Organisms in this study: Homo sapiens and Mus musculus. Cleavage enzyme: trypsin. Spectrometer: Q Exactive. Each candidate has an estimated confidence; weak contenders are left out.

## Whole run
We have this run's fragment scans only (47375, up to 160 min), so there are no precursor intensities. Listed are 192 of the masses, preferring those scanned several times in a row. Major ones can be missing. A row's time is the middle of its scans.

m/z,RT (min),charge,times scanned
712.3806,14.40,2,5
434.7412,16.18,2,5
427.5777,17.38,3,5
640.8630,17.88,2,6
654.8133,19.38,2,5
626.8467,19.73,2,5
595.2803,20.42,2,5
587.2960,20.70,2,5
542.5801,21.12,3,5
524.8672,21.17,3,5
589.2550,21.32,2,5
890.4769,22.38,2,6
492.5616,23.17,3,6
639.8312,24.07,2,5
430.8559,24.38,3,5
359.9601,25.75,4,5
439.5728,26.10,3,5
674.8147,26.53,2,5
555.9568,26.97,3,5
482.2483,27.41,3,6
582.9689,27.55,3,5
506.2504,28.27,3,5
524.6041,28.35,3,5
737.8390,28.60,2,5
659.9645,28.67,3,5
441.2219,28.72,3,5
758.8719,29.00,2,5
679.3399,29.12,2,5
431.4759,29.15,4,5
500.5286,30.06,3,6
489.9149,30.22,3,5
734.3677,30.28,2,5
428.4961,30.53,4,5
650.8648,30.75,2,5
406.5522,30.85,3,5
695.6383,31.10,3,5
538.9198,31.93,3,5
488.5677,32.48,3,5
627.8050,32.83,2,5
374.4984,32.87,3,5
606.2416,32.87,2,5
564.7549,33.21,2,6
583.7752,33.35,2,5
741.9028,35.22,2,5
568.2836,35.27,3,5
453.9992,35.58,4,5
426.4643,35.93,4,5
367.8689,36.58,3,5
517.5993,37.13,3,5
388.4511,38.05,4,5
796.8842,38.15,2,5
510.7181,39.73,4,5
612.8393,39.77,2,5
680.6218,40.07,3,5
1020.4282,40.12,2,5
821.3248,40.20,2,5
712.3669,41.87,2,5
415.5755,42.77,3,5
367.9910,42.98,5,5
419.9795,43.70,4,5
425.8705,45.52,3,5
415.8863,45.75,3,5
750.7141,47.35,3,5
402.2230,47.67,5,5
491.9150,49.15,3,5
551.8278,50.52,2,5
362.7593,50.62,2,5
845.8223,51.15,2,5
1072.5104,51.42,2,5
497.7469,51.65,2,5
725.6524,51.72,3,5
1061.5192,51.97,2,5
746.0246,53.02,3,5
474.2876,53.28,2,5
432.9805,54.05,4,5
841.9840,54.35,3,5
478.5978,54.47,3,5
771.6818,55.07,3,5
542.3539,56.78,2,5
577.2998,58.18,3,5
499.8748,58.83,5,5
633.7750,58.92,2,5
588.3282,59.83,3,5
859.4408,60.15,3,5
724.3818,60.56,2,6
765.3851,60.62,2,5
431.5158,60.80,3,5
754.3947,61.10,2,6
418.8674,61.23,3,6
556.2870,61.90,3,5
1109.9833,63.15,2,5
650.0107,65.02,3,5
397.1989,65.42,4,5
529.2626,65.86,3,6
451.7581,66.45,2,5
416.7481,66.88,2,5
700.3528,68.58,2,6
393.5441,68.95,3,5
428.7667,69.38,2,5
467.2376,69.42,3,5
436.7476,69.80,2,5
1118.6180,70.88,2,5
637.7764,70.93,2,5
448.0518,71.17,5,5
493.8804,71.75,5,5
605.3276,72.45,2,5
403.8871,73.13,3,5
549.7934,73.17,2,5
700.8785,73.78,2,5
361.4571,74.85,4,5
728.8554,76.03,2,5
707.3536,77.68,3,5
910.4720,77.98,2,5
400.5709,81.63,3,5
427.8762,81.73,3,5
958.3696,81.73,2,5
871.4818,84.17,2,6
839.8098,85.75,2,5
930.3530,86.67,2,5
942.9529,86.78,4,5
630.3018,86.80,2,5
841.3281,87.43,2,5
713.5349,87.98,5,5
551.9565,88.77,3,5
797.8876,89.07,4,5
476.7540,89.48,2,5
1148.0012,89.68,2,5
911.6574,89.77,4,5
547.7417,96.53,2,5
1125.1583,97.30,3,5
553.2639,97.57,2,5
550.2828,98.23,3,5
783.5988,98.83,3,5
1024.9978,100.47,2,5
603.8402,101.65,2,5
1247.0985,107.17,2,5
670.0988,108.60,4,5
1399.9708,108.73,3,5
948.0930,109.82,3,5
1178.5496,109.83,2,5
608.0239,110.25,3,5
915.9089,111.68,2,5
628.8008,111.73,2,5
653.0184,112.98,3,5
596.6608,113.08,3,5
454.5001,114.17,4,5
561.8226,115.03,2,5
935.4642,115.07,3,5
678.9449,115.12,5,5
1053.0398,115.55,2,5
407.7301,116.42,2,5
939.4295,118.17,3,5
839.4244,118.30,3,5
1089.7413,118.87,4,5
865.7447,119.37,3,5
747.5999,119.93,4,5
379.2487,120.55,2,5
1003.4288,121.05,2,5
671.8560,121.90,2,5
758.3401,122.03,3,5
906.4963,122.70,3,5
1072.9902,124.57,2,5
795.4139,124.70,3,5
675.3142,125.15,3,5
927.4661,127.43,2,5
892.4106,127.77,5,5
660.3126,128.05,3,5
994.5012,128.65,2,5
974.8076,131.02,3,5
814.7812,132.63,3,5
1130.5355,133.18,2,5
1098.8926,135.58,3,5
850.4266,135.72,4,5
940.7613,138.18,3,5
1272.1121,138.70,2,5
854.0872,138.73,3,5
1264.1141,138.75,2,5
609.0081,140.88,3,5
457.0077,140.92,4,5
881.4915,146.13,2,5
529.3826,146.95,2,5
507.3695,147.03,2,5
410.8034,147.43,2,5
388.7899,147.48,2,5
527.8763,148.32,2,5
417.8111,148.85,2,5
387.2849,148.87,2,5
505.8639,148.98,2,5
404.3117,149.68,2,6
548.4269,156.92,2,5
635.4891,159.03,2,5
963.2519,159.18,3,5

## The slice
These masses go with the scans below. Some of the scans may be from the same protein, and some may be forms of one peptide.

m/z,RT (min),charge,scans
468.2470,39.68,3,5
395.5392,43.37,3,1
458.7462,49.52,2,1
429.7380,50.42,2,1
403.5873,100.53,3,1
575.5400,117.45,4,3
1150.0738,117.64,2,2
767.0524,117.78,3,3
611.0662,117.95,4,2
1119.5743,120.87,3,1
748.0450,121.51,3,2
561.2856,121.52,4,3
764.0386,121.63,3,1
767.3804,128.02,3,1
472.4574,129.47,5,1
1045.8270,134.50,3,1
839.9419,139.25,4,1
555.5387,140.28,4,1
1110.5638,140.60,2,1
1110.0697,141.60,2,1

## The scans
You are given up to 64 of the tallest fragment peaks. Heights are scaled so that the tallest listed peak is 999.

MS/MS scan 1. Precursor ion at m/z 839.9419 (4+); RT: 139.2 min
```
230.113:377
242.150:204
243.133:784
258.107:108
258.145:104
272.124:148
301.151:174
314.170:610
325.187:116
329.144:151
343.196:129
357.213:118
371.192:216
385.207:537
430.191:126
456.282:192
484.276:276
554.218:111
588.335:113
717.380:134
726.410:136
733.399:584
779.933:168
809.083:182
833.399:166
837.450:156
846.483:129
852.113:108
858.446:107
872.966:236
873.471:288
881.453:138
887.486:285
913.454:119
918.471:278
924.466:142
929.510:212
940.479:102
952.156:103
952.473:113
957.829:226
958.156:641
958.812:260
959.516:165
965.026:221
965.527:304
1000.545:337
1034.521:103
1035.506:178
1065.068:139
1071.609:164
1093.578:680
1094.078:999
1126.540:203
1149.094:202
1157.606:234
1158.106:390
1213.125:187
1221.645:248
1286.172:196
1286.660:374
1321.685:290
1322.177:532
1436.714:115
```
Peak assignments: b2 243.133 | b3 314.170 | b4 385.207 | y8 887.486 | b5 484.276 | a5 456.282 | y10 1071.609 | a4 357.213 | y2-NH3 258.145
Likeliest peptide: LEAAVAEAEQQGEAALADARC[Carbamidomethyl]KLAELEGALQK at M+3
How sure: 55%
Source protein: Keratin, type II cuticular Hb5 (Krt85, Q9Z2T6, Mus musculus) (or a close relative), a common contaminant, if the peptide is right

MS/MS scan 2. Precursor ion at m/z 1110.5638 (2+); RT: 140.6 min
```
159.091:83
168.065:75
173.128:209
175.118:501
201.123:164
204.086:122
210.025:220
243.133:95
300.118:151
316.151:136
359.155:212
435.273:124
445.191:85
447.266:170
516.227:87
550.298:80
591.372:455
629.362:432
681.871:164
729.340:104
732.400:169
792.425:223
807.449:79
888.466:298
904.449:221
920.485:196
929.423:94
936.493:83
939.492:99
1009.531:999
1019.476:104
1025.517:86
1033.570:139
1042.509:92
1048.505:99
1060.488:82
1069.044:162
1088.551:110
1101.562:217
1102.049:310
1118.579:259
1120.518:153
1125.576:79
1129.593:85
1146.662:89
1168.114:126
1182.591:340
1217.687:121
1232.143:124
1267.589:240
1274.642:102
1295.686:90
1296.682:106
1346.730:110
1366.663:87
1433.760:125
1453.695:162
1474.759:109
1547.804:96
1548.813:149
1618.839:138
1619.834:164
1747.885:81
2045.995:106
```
Peak assignments: y17^2+ 1009.531 | y1 175.118 | y4 591.372 | precursor-NH3^2+ 1102.049 | y15^2+ 888.466 | b12-NH3 1267.589 | precursor-H2O^2+ 1101.562 | y11^2+ 681.871 | b3 316.151 | y12-NH3 1474.759 | b18 2045.995 | b7 729.340 | y8-NH3 1048.505 | b9 929.423 | b10 1042.509 | b5 516.227 | b4 445.191 | y7 936.493 | y6 807.449
Likeliest peptide: SDLEANVEALIQ[Deamidated]ETDFLRR
How sure: 99%

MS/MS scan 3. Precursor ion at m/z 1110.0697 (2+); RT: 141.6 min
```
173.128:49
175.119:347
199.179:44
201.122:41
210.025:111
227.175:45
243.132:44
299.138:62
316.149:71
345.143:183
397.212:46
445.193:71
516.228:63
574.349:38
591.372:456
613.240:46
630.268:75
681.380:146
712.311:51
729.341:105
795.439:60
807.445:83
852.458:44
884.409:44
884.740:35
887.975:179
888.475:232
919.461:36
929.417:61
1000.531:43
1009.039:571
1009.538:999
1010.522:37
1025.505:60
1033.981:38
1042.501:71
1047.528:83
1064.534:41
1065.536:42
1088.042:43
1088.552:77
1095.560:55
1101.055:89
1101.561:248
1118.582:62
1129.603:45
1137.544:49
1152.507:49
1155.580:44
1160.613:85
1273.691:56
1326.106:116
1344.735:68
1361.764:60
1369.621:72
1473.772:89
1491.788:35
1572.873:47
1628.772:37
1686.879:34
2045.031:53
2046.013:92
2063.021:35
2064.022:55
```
Relative to scan 2, this peptide measures about 0.99 Da lighter. The peaks in common include that scan's b4, b5, b7, b9, b10, y1, y4 and y6. Shifted by that mass, divided by the ion's charge: that scan's b18 to 2045.031, y11^2+ to 681.380, y15^2+ to 887.975, y17^2+ to 1009.039.
Peak assignments: y17^2+ 13C 1009.538 | y17^2+ 1009.039 | y4 591.372 | y1 175.119 | precursor-NH3^2+ 1101.561 | y15^2+ 13C 888.475 | y15^2+ 887.975 | y11^2+ 681.380 | b7 729.341 | y12-NH3 1473.772 | precursor-H2O^2+ 1101.055 | y9-NH3 1160.613 | y6 807.445 | y8-NH3 1047.528 | b6 630.268 | b4 445.193 | b3 316.149 | b10 1042.501 | y11-NH3 1344.735 | b5 516.228 | b9 929.417 | y13^2+ 795.439 | y11 1361.764 | y10-NH3 1273.691 | b18 2045.031 | b7-NH3 712.311 | b6-NH3 613.240 | int(LI) 227.175 | y14^2+ 852.458 | int(LI-CO) 199.179 | int(LE) 243.132 | b11 1155.580 | y17-NH3^2+ 1000.531 | y8 13C 1065.536 | y8 1064.534 | y4-NH3 574.349 | b15 1628.772 | y7-NH3 919.461 | y14-NH3 1686.879
Likeliest peptide: SDLEANVEALIQETDFLRR
How sure: 99%

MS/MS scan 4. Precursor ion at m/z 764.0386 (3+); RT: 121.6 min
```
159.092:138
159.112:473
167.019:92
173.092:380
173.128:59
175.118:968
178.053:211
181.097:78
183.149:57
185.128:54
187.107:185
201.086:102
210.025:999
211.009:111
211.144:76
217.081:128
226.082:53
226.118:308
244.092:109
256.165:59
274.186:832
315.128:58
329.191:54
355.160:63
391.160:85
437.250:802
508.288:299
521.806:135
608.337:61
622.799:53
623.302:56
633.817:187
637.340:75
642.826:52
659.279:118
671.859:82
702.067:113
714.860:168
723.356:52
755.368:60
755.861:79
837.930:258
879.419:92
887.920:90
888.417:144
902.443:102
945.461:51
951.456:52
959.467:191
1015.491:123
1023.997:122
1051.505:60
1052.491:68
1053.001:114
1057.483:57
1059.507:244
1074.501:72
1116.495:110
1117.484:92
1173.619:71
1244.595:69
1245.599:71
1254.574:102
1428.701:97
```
Peak assignments: y1 175.118 | y2 274.186 | y3 437.250 | b2 173.092 | b3-H2O 226.118 | y4 508.288 | y14^2+ 837.930 | y18^2+ 1059.507 | y16^2+ 959.467 | y12^2+ 714.860 | y17^2+ 1023.997 | y5 659.279 | y9 1116.495 | int(EN) 244.092 | int(AE) 201.086 | y15^2+ 902.443 | y12 1428.701 | int(NEF) 391.160 | y10 13C 1245.599 | y10 1244.595 | b4-H2O 355.160 | int(AEN) 315.128 | y10^2+ 13C 623.302 | int(AL) 185.128 | int(EN-H2O) 226.082 | y10^2+ 622.799
Likeliest peptide: ATAENEFVALKKDVDC[Trioxidation]AYVR
How sure: 90%

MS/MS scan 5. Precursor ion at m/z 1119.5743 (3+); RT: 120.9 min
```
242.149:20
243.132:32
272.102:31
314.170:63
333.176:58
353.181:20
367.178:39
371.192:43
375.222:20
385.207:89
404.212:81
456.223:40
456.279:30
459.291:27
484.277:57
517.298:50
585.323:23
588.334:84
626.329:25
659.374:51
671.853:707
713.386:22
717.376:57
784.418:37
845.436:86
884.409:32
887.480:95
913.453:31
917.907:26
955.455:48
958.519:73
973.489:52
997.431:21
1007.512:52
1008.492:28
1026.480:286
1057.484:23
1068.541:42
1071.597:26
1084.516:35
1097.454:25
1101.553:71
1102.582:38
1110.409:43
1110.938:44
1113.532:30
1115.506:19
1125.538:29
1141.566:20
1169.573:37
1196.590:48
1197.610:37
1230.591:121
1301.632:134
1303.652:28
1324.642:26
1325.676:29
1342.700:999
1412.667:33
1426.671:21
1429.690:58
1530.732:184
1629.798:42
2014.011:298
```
Peak assignments: y12-NH3 1342.700 | y12-NH3^2+ 671.853 | y8 887.480 | b4 385.207 | y9 958.519 | b3 314.170 | b5 484.277 | int(EAAV) 371.192 | b2 243.132 | a5 456.279 | y4 459.291 | y10 1071.597 | int(LQ) 242.149
Likeliest peptide: LEAAVAEAEQQGEAALADARC[Carbamidomethyl]KLAELEGALQK at M+3
How sure: 85%
Source protein: Keratin, type II cuticular Hb5 (Krt85, Q9Z2T6, Mus musculus) (or a close relative), a common contaminant

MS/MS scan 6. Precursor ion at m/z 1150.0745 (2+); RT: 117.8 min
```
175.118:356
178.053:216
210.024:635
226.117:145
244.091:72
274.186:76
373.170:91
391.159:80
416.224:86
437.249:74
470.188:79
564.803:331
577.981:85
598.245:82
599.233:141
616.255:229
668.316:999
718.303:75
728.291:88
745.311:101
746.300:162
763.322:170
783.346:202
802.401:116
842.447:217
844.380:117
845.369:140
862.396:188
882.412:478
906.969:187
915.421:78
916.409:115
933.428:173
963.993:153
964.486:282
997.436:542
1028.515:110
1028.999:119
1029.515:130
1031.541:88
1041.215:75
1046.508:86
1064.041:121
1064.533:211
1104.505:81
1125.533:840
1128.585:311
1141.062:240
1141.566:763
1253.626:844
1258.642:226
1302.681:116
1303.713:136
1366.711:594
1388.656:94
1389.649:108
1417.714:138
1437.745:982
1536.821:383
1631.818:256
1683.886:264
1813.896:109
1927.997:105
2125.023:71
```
Against scan 4, the neutral mass is about 9.04 Da heavier. The peaks in common include scan 4's y1, y2 and y3. Shifted by that mass, divided by the ion's charge: that scan's y5 to 668.316, y9 to 1125.533, y10 to 1253.626, y12 to 1437.745, y14^2+ to 842.447.
Peak assignments: y5 668.316 | y12 1437.745 | y10 1253.626 | y9 1125.533 | precursor-NH3^2+ 1141.566 | y11 1366.711 | y8 997.436 | y7 882.412 | y13 1536.821 | y1 175.118 | y16^2+ 13C 964.486 | y14 1683.886 | b15 1631.818 | precursor-H2O^2+ 1141.062 | b6 616.255 | y14^2+ 842.447 | y6 783.346 | b8 862.396 | y15^2+ 906.969 | b9 933.428 | b7 763.322 | b7-NH3 746.300 | y16^2+ 963.993 | b3-H2O 226.117 | b6-NH3 599.233 | b8-NH3 845.369 | b13 1417.714 | b8-H2O 844.380 | b9-NH3 916.409 | y17^2+ 1028.515 | b7-H2O 745.311 | b4 373.170 | b10 1046.508 | b6-H2O 598.245 | int(NEF) 391.159 | b5-NH3 470.188 | b9-H2O 915.421 | y2 274.186 | y3 437.249 | int(EN) 244.091 | b19 2125.023
Likeliest peptide: ATAENEFVALKKDVDC[Carbamidomethyl]AYVR
How sure: 99%

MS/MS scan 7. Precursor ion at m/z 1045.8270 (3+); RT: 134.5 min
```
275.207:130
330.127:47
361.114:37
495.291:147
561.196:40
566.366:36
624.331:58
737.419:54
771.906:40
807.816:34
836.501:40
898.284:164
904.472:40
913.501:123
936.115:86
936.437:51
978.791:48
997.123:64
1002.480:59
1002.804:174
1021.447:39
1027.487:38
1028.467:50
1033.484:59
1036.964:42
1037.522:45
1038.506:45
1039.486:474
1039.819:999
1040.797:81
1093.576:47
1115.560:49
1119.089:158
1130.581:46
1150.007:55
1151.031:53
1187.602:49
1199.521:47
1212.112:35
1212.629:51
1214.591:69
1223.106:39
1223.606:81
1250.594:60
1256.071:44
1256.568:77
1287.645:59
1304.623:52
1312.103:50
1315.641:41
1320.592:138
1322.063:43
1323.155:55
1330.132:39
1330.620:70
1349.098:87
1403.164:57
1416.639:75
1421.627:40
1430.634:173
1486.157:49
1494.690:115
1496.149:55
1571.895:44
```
Peak assignments: precursor-NH3^3+ 1039.819 | precursor-H2O^3+ 1039.486 | b26^2+ 1430.634 | y4 495.291 | b24^2+ 1320.592 | y2 275.207 | b27^2+ 1494.690 | b25^2+ 1349.098 | b23^2+ 13C 1256.568 | y12-NH3 1416.639 | y27^3+ 1002.480 | y5 624.331 | y25^2+ 1403.164 | y24^2+ 1323.155 | b27-NH3^2+ 1486.157 | y26^3+ 978.791 | b3 330.127 | b23^2+ 1256.071 | b26-H2O^2+ 1421.627
Likeliest peptide: EAEC[Carbamidomethyl]VEADSGRLAAELNHVQEAMEGYKK at M+1
How sure: 35%
Source protein: Keratin, type II cuticular Hb5 (Krt85, Q9Z2T6, Mus musculus) (or a close relative), a common contaminant, if the peptide is right

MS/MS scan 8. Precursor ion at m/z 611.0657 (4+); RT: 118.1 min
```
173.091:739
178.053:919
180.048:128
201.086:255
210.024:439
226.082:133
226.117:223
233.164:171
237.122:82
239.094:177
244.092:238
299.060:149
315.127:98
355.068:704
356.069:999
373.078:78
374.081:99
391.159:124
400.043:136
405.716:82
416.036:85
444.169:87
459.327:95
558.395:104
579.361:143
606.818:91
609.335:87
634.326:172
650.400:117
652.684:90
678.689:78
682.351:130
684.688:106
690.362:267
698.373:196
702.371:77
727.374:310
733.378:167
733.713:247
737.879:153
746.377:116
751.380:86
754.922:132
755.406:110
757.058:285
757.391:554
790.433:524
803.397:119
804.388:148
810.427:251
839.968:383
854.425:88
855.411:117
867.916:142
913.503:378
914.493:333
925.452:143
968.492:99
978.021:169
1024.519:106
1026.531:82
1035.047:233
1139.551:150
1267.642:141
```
Peak assignments: none
Likeliest peptide: not identified

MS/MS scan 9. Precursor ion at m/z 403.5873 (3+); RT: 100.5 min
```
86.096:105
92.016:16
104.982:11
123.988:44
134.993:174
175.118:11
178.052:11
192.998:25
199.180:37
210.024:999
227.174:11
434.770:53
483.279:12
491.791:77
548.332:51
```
Peak assignments: immonium L/I 86.096 | y8^2+ 491.791 | y7^2+ 434.770 | y9^2+ 548.332 | a2 199.180 | y8-NH3^2+ 483.279 | b2 227.174 | y1 175.118
Likeliest peptide: ILNPLLDRVR
How sure: 90%
Source protein: Plakophilin-3 (PKP3, Q9Y446, Homo sapiens)

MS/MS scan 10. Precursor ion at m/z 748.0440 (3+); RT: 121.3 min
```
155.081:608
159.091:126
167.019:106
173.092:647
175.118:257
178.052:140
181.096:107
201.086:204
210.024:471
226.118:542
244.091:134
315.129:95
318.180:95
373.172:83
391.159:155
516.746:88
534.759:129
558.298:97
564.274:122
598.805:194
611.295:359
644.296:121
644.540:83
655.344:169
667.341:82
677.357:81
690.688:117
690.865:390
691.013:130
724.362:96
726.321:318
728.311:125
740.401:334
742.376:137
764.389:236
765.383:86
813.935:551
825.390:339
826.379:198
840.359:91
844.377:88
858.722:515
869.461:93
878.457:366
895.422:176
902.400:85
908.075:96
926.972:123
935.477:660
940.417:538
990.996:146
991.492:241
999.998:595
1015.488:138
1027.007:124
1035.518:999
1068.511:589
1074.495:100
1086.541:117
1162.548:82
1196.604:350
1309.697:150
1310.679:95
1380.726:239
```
Against scan 6, this peptide measures about 57.02 Da lighter. Shared peaks include scan 6's b4 and y1. Moved by the same mass: that scan's y5 to 611.295, y6 to 726.321, y7 to 825.390, y8 to 940.417, y9 to 1068.511.
Peak assignments: y18^2+ 1035.518 | y16^2+ 935.477 | b2 173.092 | b2-H2O 155.081 | y17^2+ 999.998 | y9 1068.511 | y14^2+ 813.935 | b3-H2O 226.118 | y8 940.417 | y12^2+ 690.865 | y15^2+ 878.457 | y5 611.295 | y10 1196.604 | y7 825.390 | y13^2+ 740.401 | y6 726.321 | y1 175.118 | y17-NH3^2+ 991.492 | y12 1380.726 | int(AE) 201.086 | y10^2+ 598.805 | y11^2+ 655.344 | int(NEF) 391.159 | y11 1309.697 | y17-H2O^2+ 990.996 | int(EN) 244.091 | y9^2+ 534.759 | y18-NH3^2+ 1027.007 | y16-NH3^2+ 926.972 | y19^3+ 724.362 | int(AEN) 315.129 | int(FVA) 318.180 | b8-H2O 844.377 | b4 373.172
Likeliest peptide: ATAENEFVALKKDVDCAYVR
How sure: 99%

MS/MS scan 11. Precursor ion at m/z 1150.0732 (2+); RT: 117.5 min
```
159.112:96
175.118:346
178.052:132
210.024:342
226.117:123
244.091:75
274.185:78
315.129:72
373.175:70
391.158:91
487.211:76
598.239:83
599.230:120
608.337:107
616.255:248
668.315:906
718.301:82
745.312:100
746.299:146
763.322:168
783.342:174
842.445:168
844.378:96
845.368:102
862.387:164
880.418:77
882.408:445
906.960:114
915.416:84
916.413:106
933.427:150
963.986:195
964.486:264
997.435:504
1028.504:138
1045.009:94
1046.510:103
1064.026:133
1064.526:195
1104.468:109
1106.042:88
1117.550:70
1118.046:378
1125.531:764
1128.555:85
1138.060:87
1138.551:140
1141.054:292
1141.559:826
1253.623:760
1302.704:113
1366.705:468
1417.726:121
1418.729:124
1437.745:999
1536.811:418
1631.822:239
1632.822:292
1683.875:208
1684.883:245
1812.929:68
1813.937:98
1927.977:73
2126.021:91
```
Same precursor as scan 6 and at about the same time. Recurring here: scan 6's y11, y12, y13, y14, y14^2+, y15^2+, y16^2+ and y17^2+.
Peak assignments: y12 1437.745 | y5 668.315 | precursor-NH3^2+ 1141.559 | y9 1125.531 | y10 1253.623 | y8 997.435 | y11 1366.705 | y7 882.408 | y13 1536.811 | y1 175.118 | precursor-H2O^2+ 1141.054 | b15 13C 1632.822 | y16^2+ 13C 964.486 | b6 616.255 | y14 13C 1684.883 | b15 1631.822 | y14 1683.875 | y16^2+ 963.986 | y18^2+ 13C 1064.526 | y6 783.342 | b7 763.322 | y14^2+ 842.445 | b8 862.387 | b9 933.427 | b7-NH3 746.299 | y17^2+ 1028.504 | y18^2+ 1064.026 | b13 13C 1418.729 | b3-H2O 226.117 | b13 1417.726 | b6-NH3 599.230 | y15^2+ 906.960 | b12 1302.704 | b10 1046.510 | b8-NH3 845.368 | b7-H2O 745.312 | y15 13C 1813.937 | b8-H2O 844.378 | int(NEF) 391.158 | y19-NH3^2+ 1106.042 | b9-H2O 915.416 | b6-H2O 598.239 | y2 274.185 | b5 487.211 | int(EN) 244.091 | int(AEN) 315.129 | y15 1812.929
Likeliest peptide: ATAENEFVALKKDVDC[Carbamidomethyl]AYVR
How sure: 99%

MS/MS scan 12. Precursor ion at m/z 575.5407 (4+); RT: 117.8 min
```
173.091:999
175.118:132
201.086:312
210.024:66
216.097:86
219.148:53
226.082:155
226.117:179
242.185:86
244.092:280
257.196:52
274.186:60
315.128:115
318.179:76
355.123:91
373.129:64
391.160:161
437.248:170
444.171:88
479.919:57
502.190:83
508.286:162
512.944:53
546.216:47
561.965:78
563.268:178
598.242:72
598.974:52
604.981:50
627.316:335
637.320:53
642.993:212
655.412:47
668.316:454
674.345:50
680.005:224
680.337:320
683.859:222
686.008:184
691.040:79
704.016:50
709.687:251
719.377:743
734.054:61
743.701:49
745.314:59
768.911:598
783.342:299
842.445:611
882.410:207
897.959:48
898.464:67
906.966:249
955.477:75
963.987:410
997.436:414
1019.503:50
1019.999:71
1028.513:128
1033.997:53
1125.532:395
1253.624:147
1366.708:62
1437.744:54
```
The same neutral mass as scan 6, in a different charge state and at about the same time. Recurring here: that scan's y9, y10, y11, y12, y14^2+, y15^2+, y16^2+ and y17^2+.
Peak assignments: b2 173.091 | y12^2+ 719.377 | y14^2+ 842.445 | y13^2+ 768.911 | y5 668.316 | y8 997.436 | y16^2+ 963.987 | y9 1125.532 | y10^2+ 627.316 | int(AE) 201.086 | y6 783.342 | int(EN) 244.092 | y18^3+ 709.687 | y15^2+ 906.966 | y11^2+ 683.859 | y16^3+ 642.993 | y7 882.410 | y17^3+ 686.008 | b3-H2O 226.117 | y9^2+ 563.268 | y3 437.248 | y4 508.286 | int(NEF) 391.160 | int(EN-H2O) 226.082 | y10 1253.624 | y1 175.118 | y17^2+ 1028.513 | int(AEN) 315.128 | int(AENE) 444.171 | int(LK) 242.185 | int(EN-CO) 216.097 | y14^3+ 561.965 | int(FVA) 318.179 | y16-NH3^2+ 955.477 | b6-H2O 598.242 | y17-NH3^2+ 1019.999 | y15-H2O^2+ 13C 898.464 | y11 1366.708 | y2 274.186 | b7-H2O 745.314 | y12^3+ 479.919 | y12 1437.744 | y13^3+ 512.944 | int(KK) 257.196 | y17-H2O^2+ 1019.503 | y15^3+ 604.981 | y15-H2O^2+ 897.959
Likeliest peptide: ATAENEFVALKKDVDC[Carbamidomethyl]AYVR
How sure: 99%

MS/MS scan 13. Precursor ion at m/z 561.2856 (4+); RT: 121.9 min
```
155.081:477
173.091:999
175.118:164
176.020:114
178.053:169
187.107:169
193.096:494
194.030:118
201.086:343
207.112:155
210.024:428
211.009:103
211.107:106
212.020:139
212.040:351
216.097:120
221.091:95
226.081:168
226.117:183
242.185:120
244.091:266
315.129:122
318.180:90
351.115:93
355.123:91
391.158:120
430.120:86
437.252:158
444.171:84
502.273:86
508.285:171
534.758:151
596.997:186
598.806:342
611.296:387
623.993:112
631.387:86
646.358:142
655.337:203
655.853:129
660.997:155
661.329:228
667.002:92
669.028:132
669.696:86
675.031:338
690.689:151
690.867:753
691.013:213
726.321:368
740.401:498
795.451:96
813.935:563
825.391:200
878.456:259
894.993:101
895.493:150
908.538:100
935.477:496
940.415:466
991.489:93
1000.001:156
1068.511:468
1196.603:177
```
The same neutral mass as scan 10, at another charge. The peaks in common include that scan's y10, y10^2+, y12^2+, y13^2+, y14^2+, y15^2+, y16^2+ and y17^2+.
Peak assignments: b2 173.091 | y12^2+ 690.867 | y14^2+ 813.935 | y13^2+ 740.401 | y16^2+ 935.477 | b2-H2O 155.081 | y9 1068.511 | y8 940.415 | y5 611.296 | y6 726.321 | int(AE) 201.086 | y10^2+ 598.806 | int(EN) 244.091 | y15^2+ 878.456 | y7 825.391 | b3-H2O 226.117 | y10 1196.603 | y4 508.285 | int(EN-H2O) 226.081 | y1 175.118 | y3 437.252 | y17^2+ 1000.001 | y9^2+ 534.758 | int(AEN) 315.129 | int(EN-CO) 216.097 | int(NEF) 391.158 | int(LK) 242.185 | y16^3+ 623.993 | y17-NH3^2+ 991.489 | y17^3+ 667.002 | int(FVA) 318.180 | int(AENE) 444.171
Likeliest peptide: ATAENEFVALKKDVDCAYVR
How sure: 99%

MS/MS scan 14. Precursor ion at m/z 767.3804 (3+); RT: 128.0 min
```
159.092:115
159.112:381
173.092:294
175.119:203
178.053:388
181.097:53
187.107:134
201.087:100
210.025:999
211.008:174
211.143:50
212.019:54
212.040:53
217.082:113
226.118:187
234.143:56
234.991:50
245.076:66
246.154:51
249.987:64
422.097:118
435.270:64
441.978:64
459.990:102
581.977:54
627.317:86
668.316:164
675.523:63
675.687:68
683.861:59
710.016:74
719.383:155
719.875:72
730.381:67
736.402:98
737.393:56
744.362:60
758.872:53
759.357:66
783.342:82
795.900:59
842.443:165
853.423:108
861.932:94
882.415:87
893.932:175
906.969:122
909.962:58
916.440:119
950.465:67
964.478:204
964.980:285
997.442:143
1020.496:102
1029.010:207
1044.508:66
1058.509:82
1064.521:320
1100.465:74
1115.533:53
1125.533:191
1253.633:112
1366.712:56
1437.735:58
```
Compared with scan 6, the neutral mass is about 0.98 Da heavier. Shared peaks include scan 6's y7, y8, y9, y10, y11, y12, y14^2+ and y15^2+. Moved by the same mass, divided by the ion's charge: scan 6's y16^2+ to 964.478, y17^2+ to 1029.010.
Peak assignments: y18^2+ 1064.521 | b2 173.092 | y16^2+ 13C 964.980 | y17^2+ 1029.010 | y16^2+ 964.478 | y1 175.119 | y9 1125.533 | b3-H2O 226.118 | y14^2+ 842.443 | y5 668.316 | y12^2+ 719.383 | y8 997.442 | y15^2+ 906.969 | y10 1253.633 | y17-NH3^2+ 1020.496 | y7 882.415 | y10^2+ 627.317 | y6 783.342 | y18^3+ 710.016 | y11^2+ 683.861 | y12 1437.735 | y11 1366.712
Likeliest peptide: ATAEN[Deamidated]EFVALKKDVDC[Carbamidomethyl]AYVR
How sure: 99%

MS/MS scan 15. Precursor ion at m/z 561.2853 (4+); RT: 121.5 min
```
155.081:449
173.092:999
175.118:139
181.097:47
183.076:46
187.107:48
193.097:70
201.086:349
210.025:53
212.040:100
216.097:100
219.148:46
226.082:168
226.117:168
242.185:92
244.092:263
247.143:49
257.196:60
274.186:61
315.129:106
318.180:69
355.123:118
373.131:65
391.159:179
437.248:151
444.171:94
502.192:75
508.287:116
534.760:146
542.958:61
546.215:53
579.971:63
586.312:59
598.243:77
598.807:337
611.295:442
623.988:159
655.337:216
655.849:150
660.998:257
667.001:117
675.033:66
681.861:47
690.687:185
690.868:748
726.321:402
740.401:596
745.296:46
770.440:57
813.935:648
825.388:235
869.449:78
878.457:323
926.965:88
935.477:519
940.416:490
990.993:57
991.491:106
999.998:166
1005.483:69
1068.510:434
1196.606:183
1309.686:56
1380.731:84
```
The same precursor as scan 13 and at about the same time. The peaks in common include scan 13's y12^2+, y13^2+, y14^2+, y15^2+, y16^2+, y16^3+, y17^2+ and y17^3+.
Peak assignments: b2 173.092 | y12^2+ 690.868 | y14^2+ 813.935 | y13^2+ 740.401 | y16^2+ 935.477 | y8 940.416 | b2-H2O 155.081 | y5 611.295 | y9 1068.510 | y6 726.321 | int(AE) 201.086 | y10^2+ 598.807 | y15^2+ 878.457 | int(EN) 244.092 | y7 825.388 | y10 1196.606 | int(NEF) 391.159 | b3-H2O 226.117 | int(EN-H2O) 226.082 | y17^2+ 999.998 | y16^3+ 623.988 | y3 437.248 | y9^2+ 534.760 | y1 175.118 | y17^3+ 667.001 | y4 508.287 | y17-NH3^2+ 991.491 | int(AEN) 315.129 | int(EN-CO) 216.097 | int(AENE) 444.171 | int(LK) 242.185 | y16-NH3^2+ 926.965 | y12 1380.731 | y15-H2O^2+ 869.449 | b6-H2O 598.243 | int(FVA) 318.180 | y14^3+ 542.958 | y2 274.186 | int(KK) 257.196 | y17-H2O^2+ 990.993 | y11 1309.686 | int(FV) 247.143 | y12-H2O^2+ 681.861 | int(FV-CO) 219.148 | int(AE-H2O) 183.076
Likeliest peptide: ATAENEFVALKKDVDCAYVR
How sure: 99%

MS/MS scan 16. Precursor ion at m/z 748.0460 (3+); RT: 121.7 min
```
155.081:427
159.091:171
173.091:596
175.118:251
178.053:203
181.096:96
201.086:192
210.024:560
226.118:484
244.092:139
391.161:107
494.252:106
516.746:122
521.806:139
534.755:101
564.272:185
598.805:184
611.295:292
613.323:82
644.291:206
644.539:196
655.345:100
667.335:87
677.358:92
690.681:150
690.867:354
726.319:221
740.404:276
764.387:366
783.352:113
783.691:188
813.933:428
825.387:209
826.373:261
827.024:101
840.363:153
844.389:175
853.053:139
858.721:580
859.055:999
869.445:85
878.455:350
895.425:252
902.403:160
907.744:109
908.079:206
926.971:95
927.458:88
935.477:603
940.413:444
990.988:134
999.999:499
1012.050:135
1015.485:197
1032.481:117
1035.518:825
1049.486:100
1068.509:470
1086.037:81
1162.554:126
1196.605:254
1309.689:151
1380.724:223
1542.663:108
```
The same neutral mass as scan 13, at another charge and at about the same time. Recurring here: that scan's y10, y10^2+, y12^2+, y13^2+, y14^2+, y15^2+, y16^2+ and y17^2+.
Peak assignments: y18^2+ 1035.518 | y16^2+ 935.477 | b2 173.091 | y17^2+ 999.999 | b3-H2O 226.118 | y9 1068.509 | y8 940.413 | y14^2+ 813.933 | b2-H2O 155.081 | y12^2+ 690.867 | y15^2+ 878.455 | y5 611.295 | y13^2+ 740.404 | y10 1196.605 | y1 175.118 | y12 1380.724 | y6 726.319 | y7 825.387 | int(AE) 201.086 | y10^2+ 598.805 | y11 1309.689 | y18^3+ 690.681 | int(EN) 244.092 | y17-H2O^2+ 990.988 | int(NEF) 391.161 | y9^2+ 534.755 | y11^2+ 655.345 | y16-NH3^2+ 926.971 | y15-H2O^2+ 869.445 | y19^2+ 1086.037
Likeliest peptide: ATAENEFVALKKDVDCAYVR
How sure: 99%

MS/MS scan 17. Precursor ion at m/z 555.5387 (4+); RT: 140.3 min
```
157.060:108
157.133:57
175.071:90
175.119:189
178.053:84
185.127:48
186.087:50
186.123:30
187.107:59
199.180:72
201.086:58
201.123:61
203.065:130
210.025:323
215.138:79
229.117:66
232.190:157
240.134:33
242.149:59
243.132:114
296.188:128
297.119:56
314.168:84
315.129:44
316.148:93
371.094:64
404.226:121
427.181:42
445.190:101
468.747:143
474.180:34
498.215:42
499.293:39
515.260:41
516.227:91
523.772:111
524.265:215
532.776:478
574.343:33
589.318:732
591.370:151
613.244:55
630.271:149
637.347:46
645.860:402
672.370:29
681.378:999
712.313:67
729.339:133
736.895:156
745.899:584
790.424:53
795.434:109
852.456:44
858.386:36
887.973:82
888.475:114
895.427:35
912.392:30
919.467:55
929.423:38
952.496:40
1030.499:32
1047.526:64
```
The same neutral mass as scan 3, in a different charge state. Recurring here: that scan's b7, b9, y1, y4, y11^2+, y13^2+, y14^2+ and y15^2+.
Peak assignments: y11^2+ 681.378 | y9^2+ 589.318 | y12^2+ 745.899 | y8^2+ 532.776 | y10^2+ 645.860 | y8-NH3^2+ 524.265 | y1 175.119 | y12-H2O^2+ 736.895 | y4 591.370 | b6 630.271 | y7^2+ 468.747 | b7 729.339 | b2 203.065 | y4^2+ 296.188 | y6^2+ 404.226 | int(LE) 243.132 | y15^2+ 13C 888.475 | y8-H2O^2+ 523.772 | y13^2+ 795.434 | b4 445.190 | b3 316.148 | b5 516.227 | a2 175.071 | int(LEA) 314.168 | y15^2+ 887.973 | int(LE-CO) 215.138 | b7-NH3 712.313 | int(DL) 229.117 | y8-NH3 1047.526 | int(DL-CO) 201.123 | int(IQ) 242.149 | int(EA) 201.086 | int(AL-CO) 157.133 | int(EAN-H2O) 297.119 | y7-NH3 919.467 | b6-NH3 613.244 | y6-NH3 790.424 | int(AN) 186.087 | int(AL) 185.127 | y10-NH3^2+ 637.347 | int(EAN) 315.129 | y14^2+ 852.456 | b5-H2O 498.215 | b4-H2O 427.181 | y16^2+ 952.496 | b9 929.423 | b8 858.386 | int(QETD) 474.180 | y4-NH3 574.343 | b9-NH3 912.392 | y11-H2O^2+ 672.370
Likeliest peptide: SDLEANVEALIQETDFLRR
How sure: 99%

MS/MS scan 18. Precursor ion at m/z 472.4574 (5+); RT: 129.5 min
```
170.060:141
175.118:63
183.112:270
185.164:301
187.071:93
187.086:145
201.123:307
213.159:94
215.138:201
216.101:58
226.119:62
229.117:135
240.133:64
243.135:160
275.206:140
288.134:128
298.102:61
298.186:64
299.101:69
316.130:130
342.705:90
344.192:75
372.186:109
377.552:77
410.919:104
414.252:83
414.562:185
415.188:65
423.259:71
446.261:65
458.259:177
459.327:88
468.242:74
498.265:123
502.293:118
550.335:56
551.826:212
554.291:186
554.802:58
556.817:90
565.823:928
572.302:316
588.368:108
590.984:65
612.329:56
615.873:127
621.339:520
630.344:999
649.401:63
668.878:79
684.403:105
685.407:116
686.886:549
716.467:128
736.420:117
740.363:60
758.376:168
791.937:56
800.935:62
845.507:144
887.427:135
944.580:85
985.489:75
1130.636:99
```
Peak assignments: none
Likeliest peptide: no peptide assigned

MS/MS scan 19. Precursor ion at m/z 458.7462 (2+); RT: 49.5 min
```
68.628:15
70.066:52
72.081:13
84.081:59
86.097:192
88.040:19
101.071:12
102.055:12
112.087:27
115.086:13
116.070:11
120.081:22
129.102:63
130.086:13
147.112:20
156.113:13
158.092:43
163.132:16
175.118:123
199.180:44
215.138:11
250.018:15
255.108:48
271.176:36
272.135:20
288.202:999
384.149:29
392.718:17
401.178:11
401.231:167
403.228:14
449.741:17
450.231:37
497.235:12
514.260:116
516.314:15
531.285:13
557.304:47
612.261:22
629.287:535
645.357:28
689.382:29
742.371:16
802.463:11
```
Peak assignments: y2 288.202 | b5 629.287 | immonium L/I 86.097 | y6^2+ 401.231 | y1 175.118 | b4 514.260 | b2-NH3 255.108 | y1-NH3 158.092 | precursor-NH3^2+ 450.231 | y2-NH3 271.176 | b3-NH3 384.149 | y5 645.357 | immonium R-NH3 112.087 | b5-NH3 612.261 | b2 272.135 | a1 88.040 | y6-NH3^2+ 392.718 | precursor-H2O^2+ 449.741 | b6 742.371 | y4 516.314 | y3 403.228 | immonium E 102.055 | b4-NH3 497.235 | b3 401.178
Likeliest peptide: DRELDLR
How sure: 90%

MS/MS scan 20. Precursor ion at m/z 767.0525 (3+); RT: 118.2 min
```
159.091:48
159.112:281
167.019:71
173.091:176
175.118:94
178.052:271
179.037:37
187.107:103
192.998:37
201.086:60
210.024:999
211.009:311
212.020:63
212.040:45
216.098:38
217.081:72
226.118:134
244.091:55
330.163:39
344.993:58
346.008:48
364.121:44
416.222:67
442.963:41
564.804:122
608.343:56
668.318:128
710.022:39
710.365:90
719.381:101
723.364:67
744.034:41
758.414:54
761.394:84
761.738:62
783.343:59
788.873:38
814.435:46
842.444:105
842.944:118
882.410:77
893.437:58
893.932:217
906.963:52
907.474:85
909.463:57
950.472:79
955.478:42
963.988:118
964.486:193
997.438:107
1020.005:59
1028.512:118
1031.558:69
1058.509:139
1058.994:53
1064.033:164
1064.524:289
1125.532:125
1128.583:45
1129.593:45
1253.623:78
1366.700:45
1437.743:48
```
The same neutral mass as scan 6, in a different charge state and at about the same time. Shared peaks include scan 6's y9, y10, y11, y12, y14^2+, y15^2+, y16^2+ and y17^2+.
Peak assignments: y16^2+ 13C 964.486 | b2 173.091 | y18^2+ 1064.033 | b3-H2O 226.118 | y5 668.318 | y9 1125.532 | y16^2+ 963.988 | y17^2+ 1028.512 | y14^2+ 13C 842.944 | y8 997.438 | y14^2+ 842.444 | y12^2+ 719.381 | y1 175.118 | y12-H2O^2+ 710.365 | y10 1253.623 | y7 882.410 | y6 783.343 | y17-NH3^2+ 1020.005 | y15^2+ 906.963 | y12 1437.743 | y11 1366.700 | y16-NH3^2+ 955.478
Likeliest peptide: ATAENEFVALKKDVDC[Carbamidomethyl]AYVR
How sure: 99%

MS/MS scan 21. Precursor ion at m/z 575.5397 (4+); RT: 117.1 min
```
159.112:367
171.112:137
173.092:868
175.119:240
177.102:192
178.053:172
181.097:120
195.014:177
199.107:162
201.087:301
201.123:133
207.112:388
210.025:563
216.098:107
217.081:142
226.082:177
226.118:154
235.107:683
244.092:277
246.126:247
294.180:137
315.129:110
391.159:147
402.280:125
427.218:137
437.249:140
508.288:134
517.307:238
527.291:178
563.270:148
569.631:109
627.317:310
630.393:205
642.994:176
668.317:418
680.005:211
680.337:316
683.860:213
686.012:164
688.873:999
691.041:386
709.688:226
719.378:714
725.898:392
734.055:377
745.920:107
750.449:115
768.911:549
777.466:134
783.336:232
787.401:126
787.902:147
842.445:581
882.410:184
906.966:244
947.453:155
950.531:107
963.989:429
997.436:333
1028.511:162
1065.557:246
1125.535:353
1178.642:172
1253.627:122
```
The same neutral mass as scan 11, at another charge and at about the same time. Recurring here: that scan's y7, y8, y9, y10, y14^2+, y15^2+, y16^2+ and y17^2+.
Peak assignments: b2 173.092 | y12^2+ 719.378 | int(AY) 235.107 | y14^2+ 842.445 | y13^2+ 768.911 | y16^2+ 963.989 | y5 668.317 | int(AY-CO) 207.112 | y9 1125.535 | y8 997.436 | y10^2+ 627.317 | int(AE) 201.087 | int(EN) 244.092 | y15^2+ 906.966 | y1 175.119 | y6 783.336 | y18^3+ 709.688 | y11^2+ 683.860 | y7 882.410 | int(EN-H2O) 226.082 | y16^3+ 642.994 | y17^3+ 686.012 | y17^2+ 1028.511 | b3-H2O 226.118 | y9^2+ 563.270 | int(NEF) 391.159 | y3 437.249 | int(VA) 171.112 | y4 508.288 | y10 1253.627 | int(AEN) 315.129 | int(EN-CO) 216.098
Likeliest peptide: ATAENEFVALKKDVDC[Carbamidomethyl]AYVR
How sure: 99%

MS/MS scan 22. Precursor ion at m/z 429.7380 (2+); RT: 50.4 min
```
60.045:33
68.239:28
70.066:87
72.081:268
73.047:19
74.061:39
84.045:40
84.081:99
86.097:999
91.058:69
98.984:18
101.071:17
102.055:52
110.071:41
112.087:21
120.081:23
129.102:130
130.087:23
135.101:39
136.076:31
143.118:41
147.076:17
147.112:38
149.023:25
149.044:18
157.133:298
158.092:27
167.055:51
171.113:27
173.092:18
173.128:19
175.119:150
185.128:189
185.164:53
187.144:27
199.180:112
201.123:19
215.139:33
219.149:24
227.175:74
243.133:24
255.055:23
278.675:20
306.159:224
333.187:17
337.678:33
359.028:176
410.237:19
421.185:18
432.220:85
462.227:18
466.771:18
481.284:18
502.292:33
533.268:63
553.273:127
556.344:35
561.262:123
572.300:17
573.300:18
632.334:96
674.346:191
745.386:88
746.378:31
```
Peak assignments: immonium L/I 86.097 | a2 157.133 | y5 674.346 | b2 185.128 | y1 175.119 | y4 561.262 | y6 745.386 | y3 432.220 | immonium E 102.055 | immonium E-H2O 84.045 | int(LE-CO) 215.139 | y5^2+ 337.678 | y1-NH3 158.092 | int(LE) 243.133 | immonium R-NH3 112.087 | immonium Q 101.071
Likeliest peptide: LALEQER
How sure: 85%
Alternatives: LAEEQLR [10%]
Source protein: Plakophilin-3 (PKP3, Q9Y446, Homo sapiens) (or a close relative)

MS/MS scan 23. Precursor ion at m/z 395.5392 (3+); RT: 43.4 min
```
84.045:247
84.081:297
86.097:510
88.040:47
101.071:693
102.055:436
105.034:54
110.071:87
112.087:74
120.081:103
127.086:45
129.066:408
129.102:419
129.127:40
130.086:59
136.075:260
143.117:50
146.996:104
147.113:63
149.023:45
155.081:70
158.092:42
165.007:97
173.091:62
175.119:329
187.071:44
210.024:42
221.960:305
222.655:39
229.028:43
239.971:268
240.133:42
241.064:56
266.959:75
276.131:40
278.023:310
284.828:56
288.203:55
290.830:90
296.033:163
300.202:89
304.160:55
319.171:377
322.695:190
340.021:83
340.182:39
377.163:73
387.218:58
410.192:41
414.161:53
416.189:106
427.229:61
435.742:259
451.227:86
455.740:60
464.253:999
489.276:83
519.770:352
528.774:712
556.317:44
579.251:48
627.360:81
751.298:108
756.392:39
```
Peak assignments: y8^2+ 464.253 | y9^2+ 528.774 | a2 101.071 | immonium L/I 86.097 | immonium E 102.055 | b2 129.066 | y9-H2O^2+ 519.770 | y1 175.119 | y7^2+ 435.742 | immonium E-H2O 84.045 | y5^2+ 322.695 | y5-NH3 627.360 | immonium R-NH3 112.087 | int(GP) 155.081 | y7-NH3^2+ 427.229 | y8-NH3^2+ 455.740 | y6^2+ 387.218 | y2 288.203 | int(GP-CO) 127.086 | y4-NH3 556.317 | int(EG) 187.071 | y1-NH3 158.092 | y3^2+ 222.655 | y6-NH3 756.392
Likeliest peptide: GAEGPEAERLR
How sure: 99%
Source protein: Plakophilin-3 (PKP3, Q9Y446, Homo sapiens)

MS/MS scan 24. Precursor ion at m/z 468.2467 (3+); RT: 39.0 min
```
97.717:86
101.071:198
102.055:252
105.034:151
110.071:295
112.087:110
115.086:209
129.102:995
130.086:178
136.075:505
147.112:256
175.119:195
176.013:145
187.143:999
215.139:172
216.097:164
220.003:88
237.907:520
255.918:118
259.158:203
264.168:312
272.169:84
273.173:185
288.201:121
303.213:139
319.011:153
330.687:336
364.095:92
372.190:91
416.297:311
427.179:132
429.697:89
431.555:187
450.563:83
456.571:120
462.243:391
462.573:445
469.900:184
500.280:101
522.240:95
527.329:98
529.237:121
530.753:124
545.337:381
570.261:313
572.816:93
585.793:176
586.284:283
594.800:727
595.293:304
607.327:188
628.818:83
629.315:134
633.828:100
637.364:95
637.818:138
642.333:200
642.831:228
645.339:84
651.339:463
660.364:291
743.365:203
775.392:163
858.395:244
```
Peak assignments: a2 187.143 | y1-H2O 129.102 | y9^2+ 594.800 | y10^2+ 651.339 | precursor-NH3^3+ 462.573 | precursor-H2O^3+ 462.243 | y4 545.337 | y5^2+ 330.687 | y4-H2O^2+ 264.168 | y3 416.297 | y5 660.364 | y9-NH3^2+ 586.284 | y1 147.112 | immonium E 102.055 | b7 858.395 | y10-NH3^2+ 642.831 | b6 743.365 | y10-H2O^2+ 642.333 | immonium Q 101.071 | y4^2+ 273.173 | y1-NH3 130.086 | y9-H2O^2+ 585.793 | b2 215.139 | y6 775.392 | y2 303.213 | int(REQD) 529.237 | immonium R-NH3 112.087 | b4 500.280 | y4-H2O 527.329 | b6^2+ 372.190 | b7^2+ 429.697 | b10^2+ 628.818
Likeliest peptide: TLREQDDELRK
How sure: 99%
Source protein: Plakophilin-3 (PKP3, Q9Y446, Homo sapiens)

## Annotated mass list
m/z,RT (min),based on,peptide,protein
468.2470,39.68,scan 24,TLREQDDELRK,PKP3
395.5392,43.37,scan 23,GAEGPEAERLR,PKP3
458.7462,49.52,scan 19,DRELDLR,-
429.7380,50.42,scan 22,LALEQER,PKP3 (or a close relative)
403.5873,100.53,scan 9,ILNPLLDRVR,PKP3
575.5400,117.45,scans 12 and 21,ATAENEFVALKKDVDC[Carbamidomethyl]AYVR,-
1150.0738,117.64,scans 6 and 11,ATAENEFVALKKDVDC[Carbamidomethyl]AYVR,-
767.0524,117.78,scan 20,ATAENEFVALKKDVDC[Carbamidomethyl]AYVR,-
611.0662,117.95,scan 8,unknown,-
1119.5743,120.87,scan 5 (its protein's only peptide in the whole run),LEAAVAEAEQQGEAALADARC[Carbamidomethyl]KLAELEGALQK at M+3,"Krt85 of Mus musculus (or a close relative), a contaminant (rests on one peptide)"
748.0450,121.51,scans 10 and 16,ATAENEFVALKKDVDCAYVR,-
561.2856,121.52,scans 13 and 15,ATAENEFVALKKDVDCAYVR,-
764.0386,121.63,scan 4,ATAENEFVALKKDVDC[Trioxidation]AYVR,-
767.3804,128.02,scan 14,ATAEN[Deamidated]EFVALKKDVDC[Carbamidomethyl]AYVR,-
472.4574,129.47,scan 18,unknown,-
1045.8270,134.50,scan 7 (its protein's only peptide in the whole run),EAEC[Carbamidomethyl]VEADSGRLAAELNHVQEAMEGYKK at M+1 (only a guess),"Krt85 of Mus musculus (or a close relative), a contaminant, if the peptide is right (rests on one peptide)"
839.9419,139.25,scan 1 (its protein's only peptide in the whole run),LEAAVAEAEQQGEAALADARC[Carbamidomethyl]KLAELEGALQK at M+3 (uncertain),"Krt85 of Mus musculus (or a close relative), a contaminant, if the peptide is right (rests on one peptide)"
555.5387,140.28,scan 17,SDLEANVEALIQETDFLRR,-
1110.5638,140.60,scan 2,SDLEANVEALIQ[Deamidated]ETDFLRR,-
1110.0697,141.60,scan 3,SDLEANVEALIQETDFLRR,-

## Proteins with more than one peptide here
- Scans 9, 22, 23 and 24: 4 peptides of Plakophilin-3 (PKP3, Q9Y446, Homo sapiens). These scans cover residues 32-42, 411-421 and 649-665 of its 797 residues. 1 of the peptides could also come from a close relative.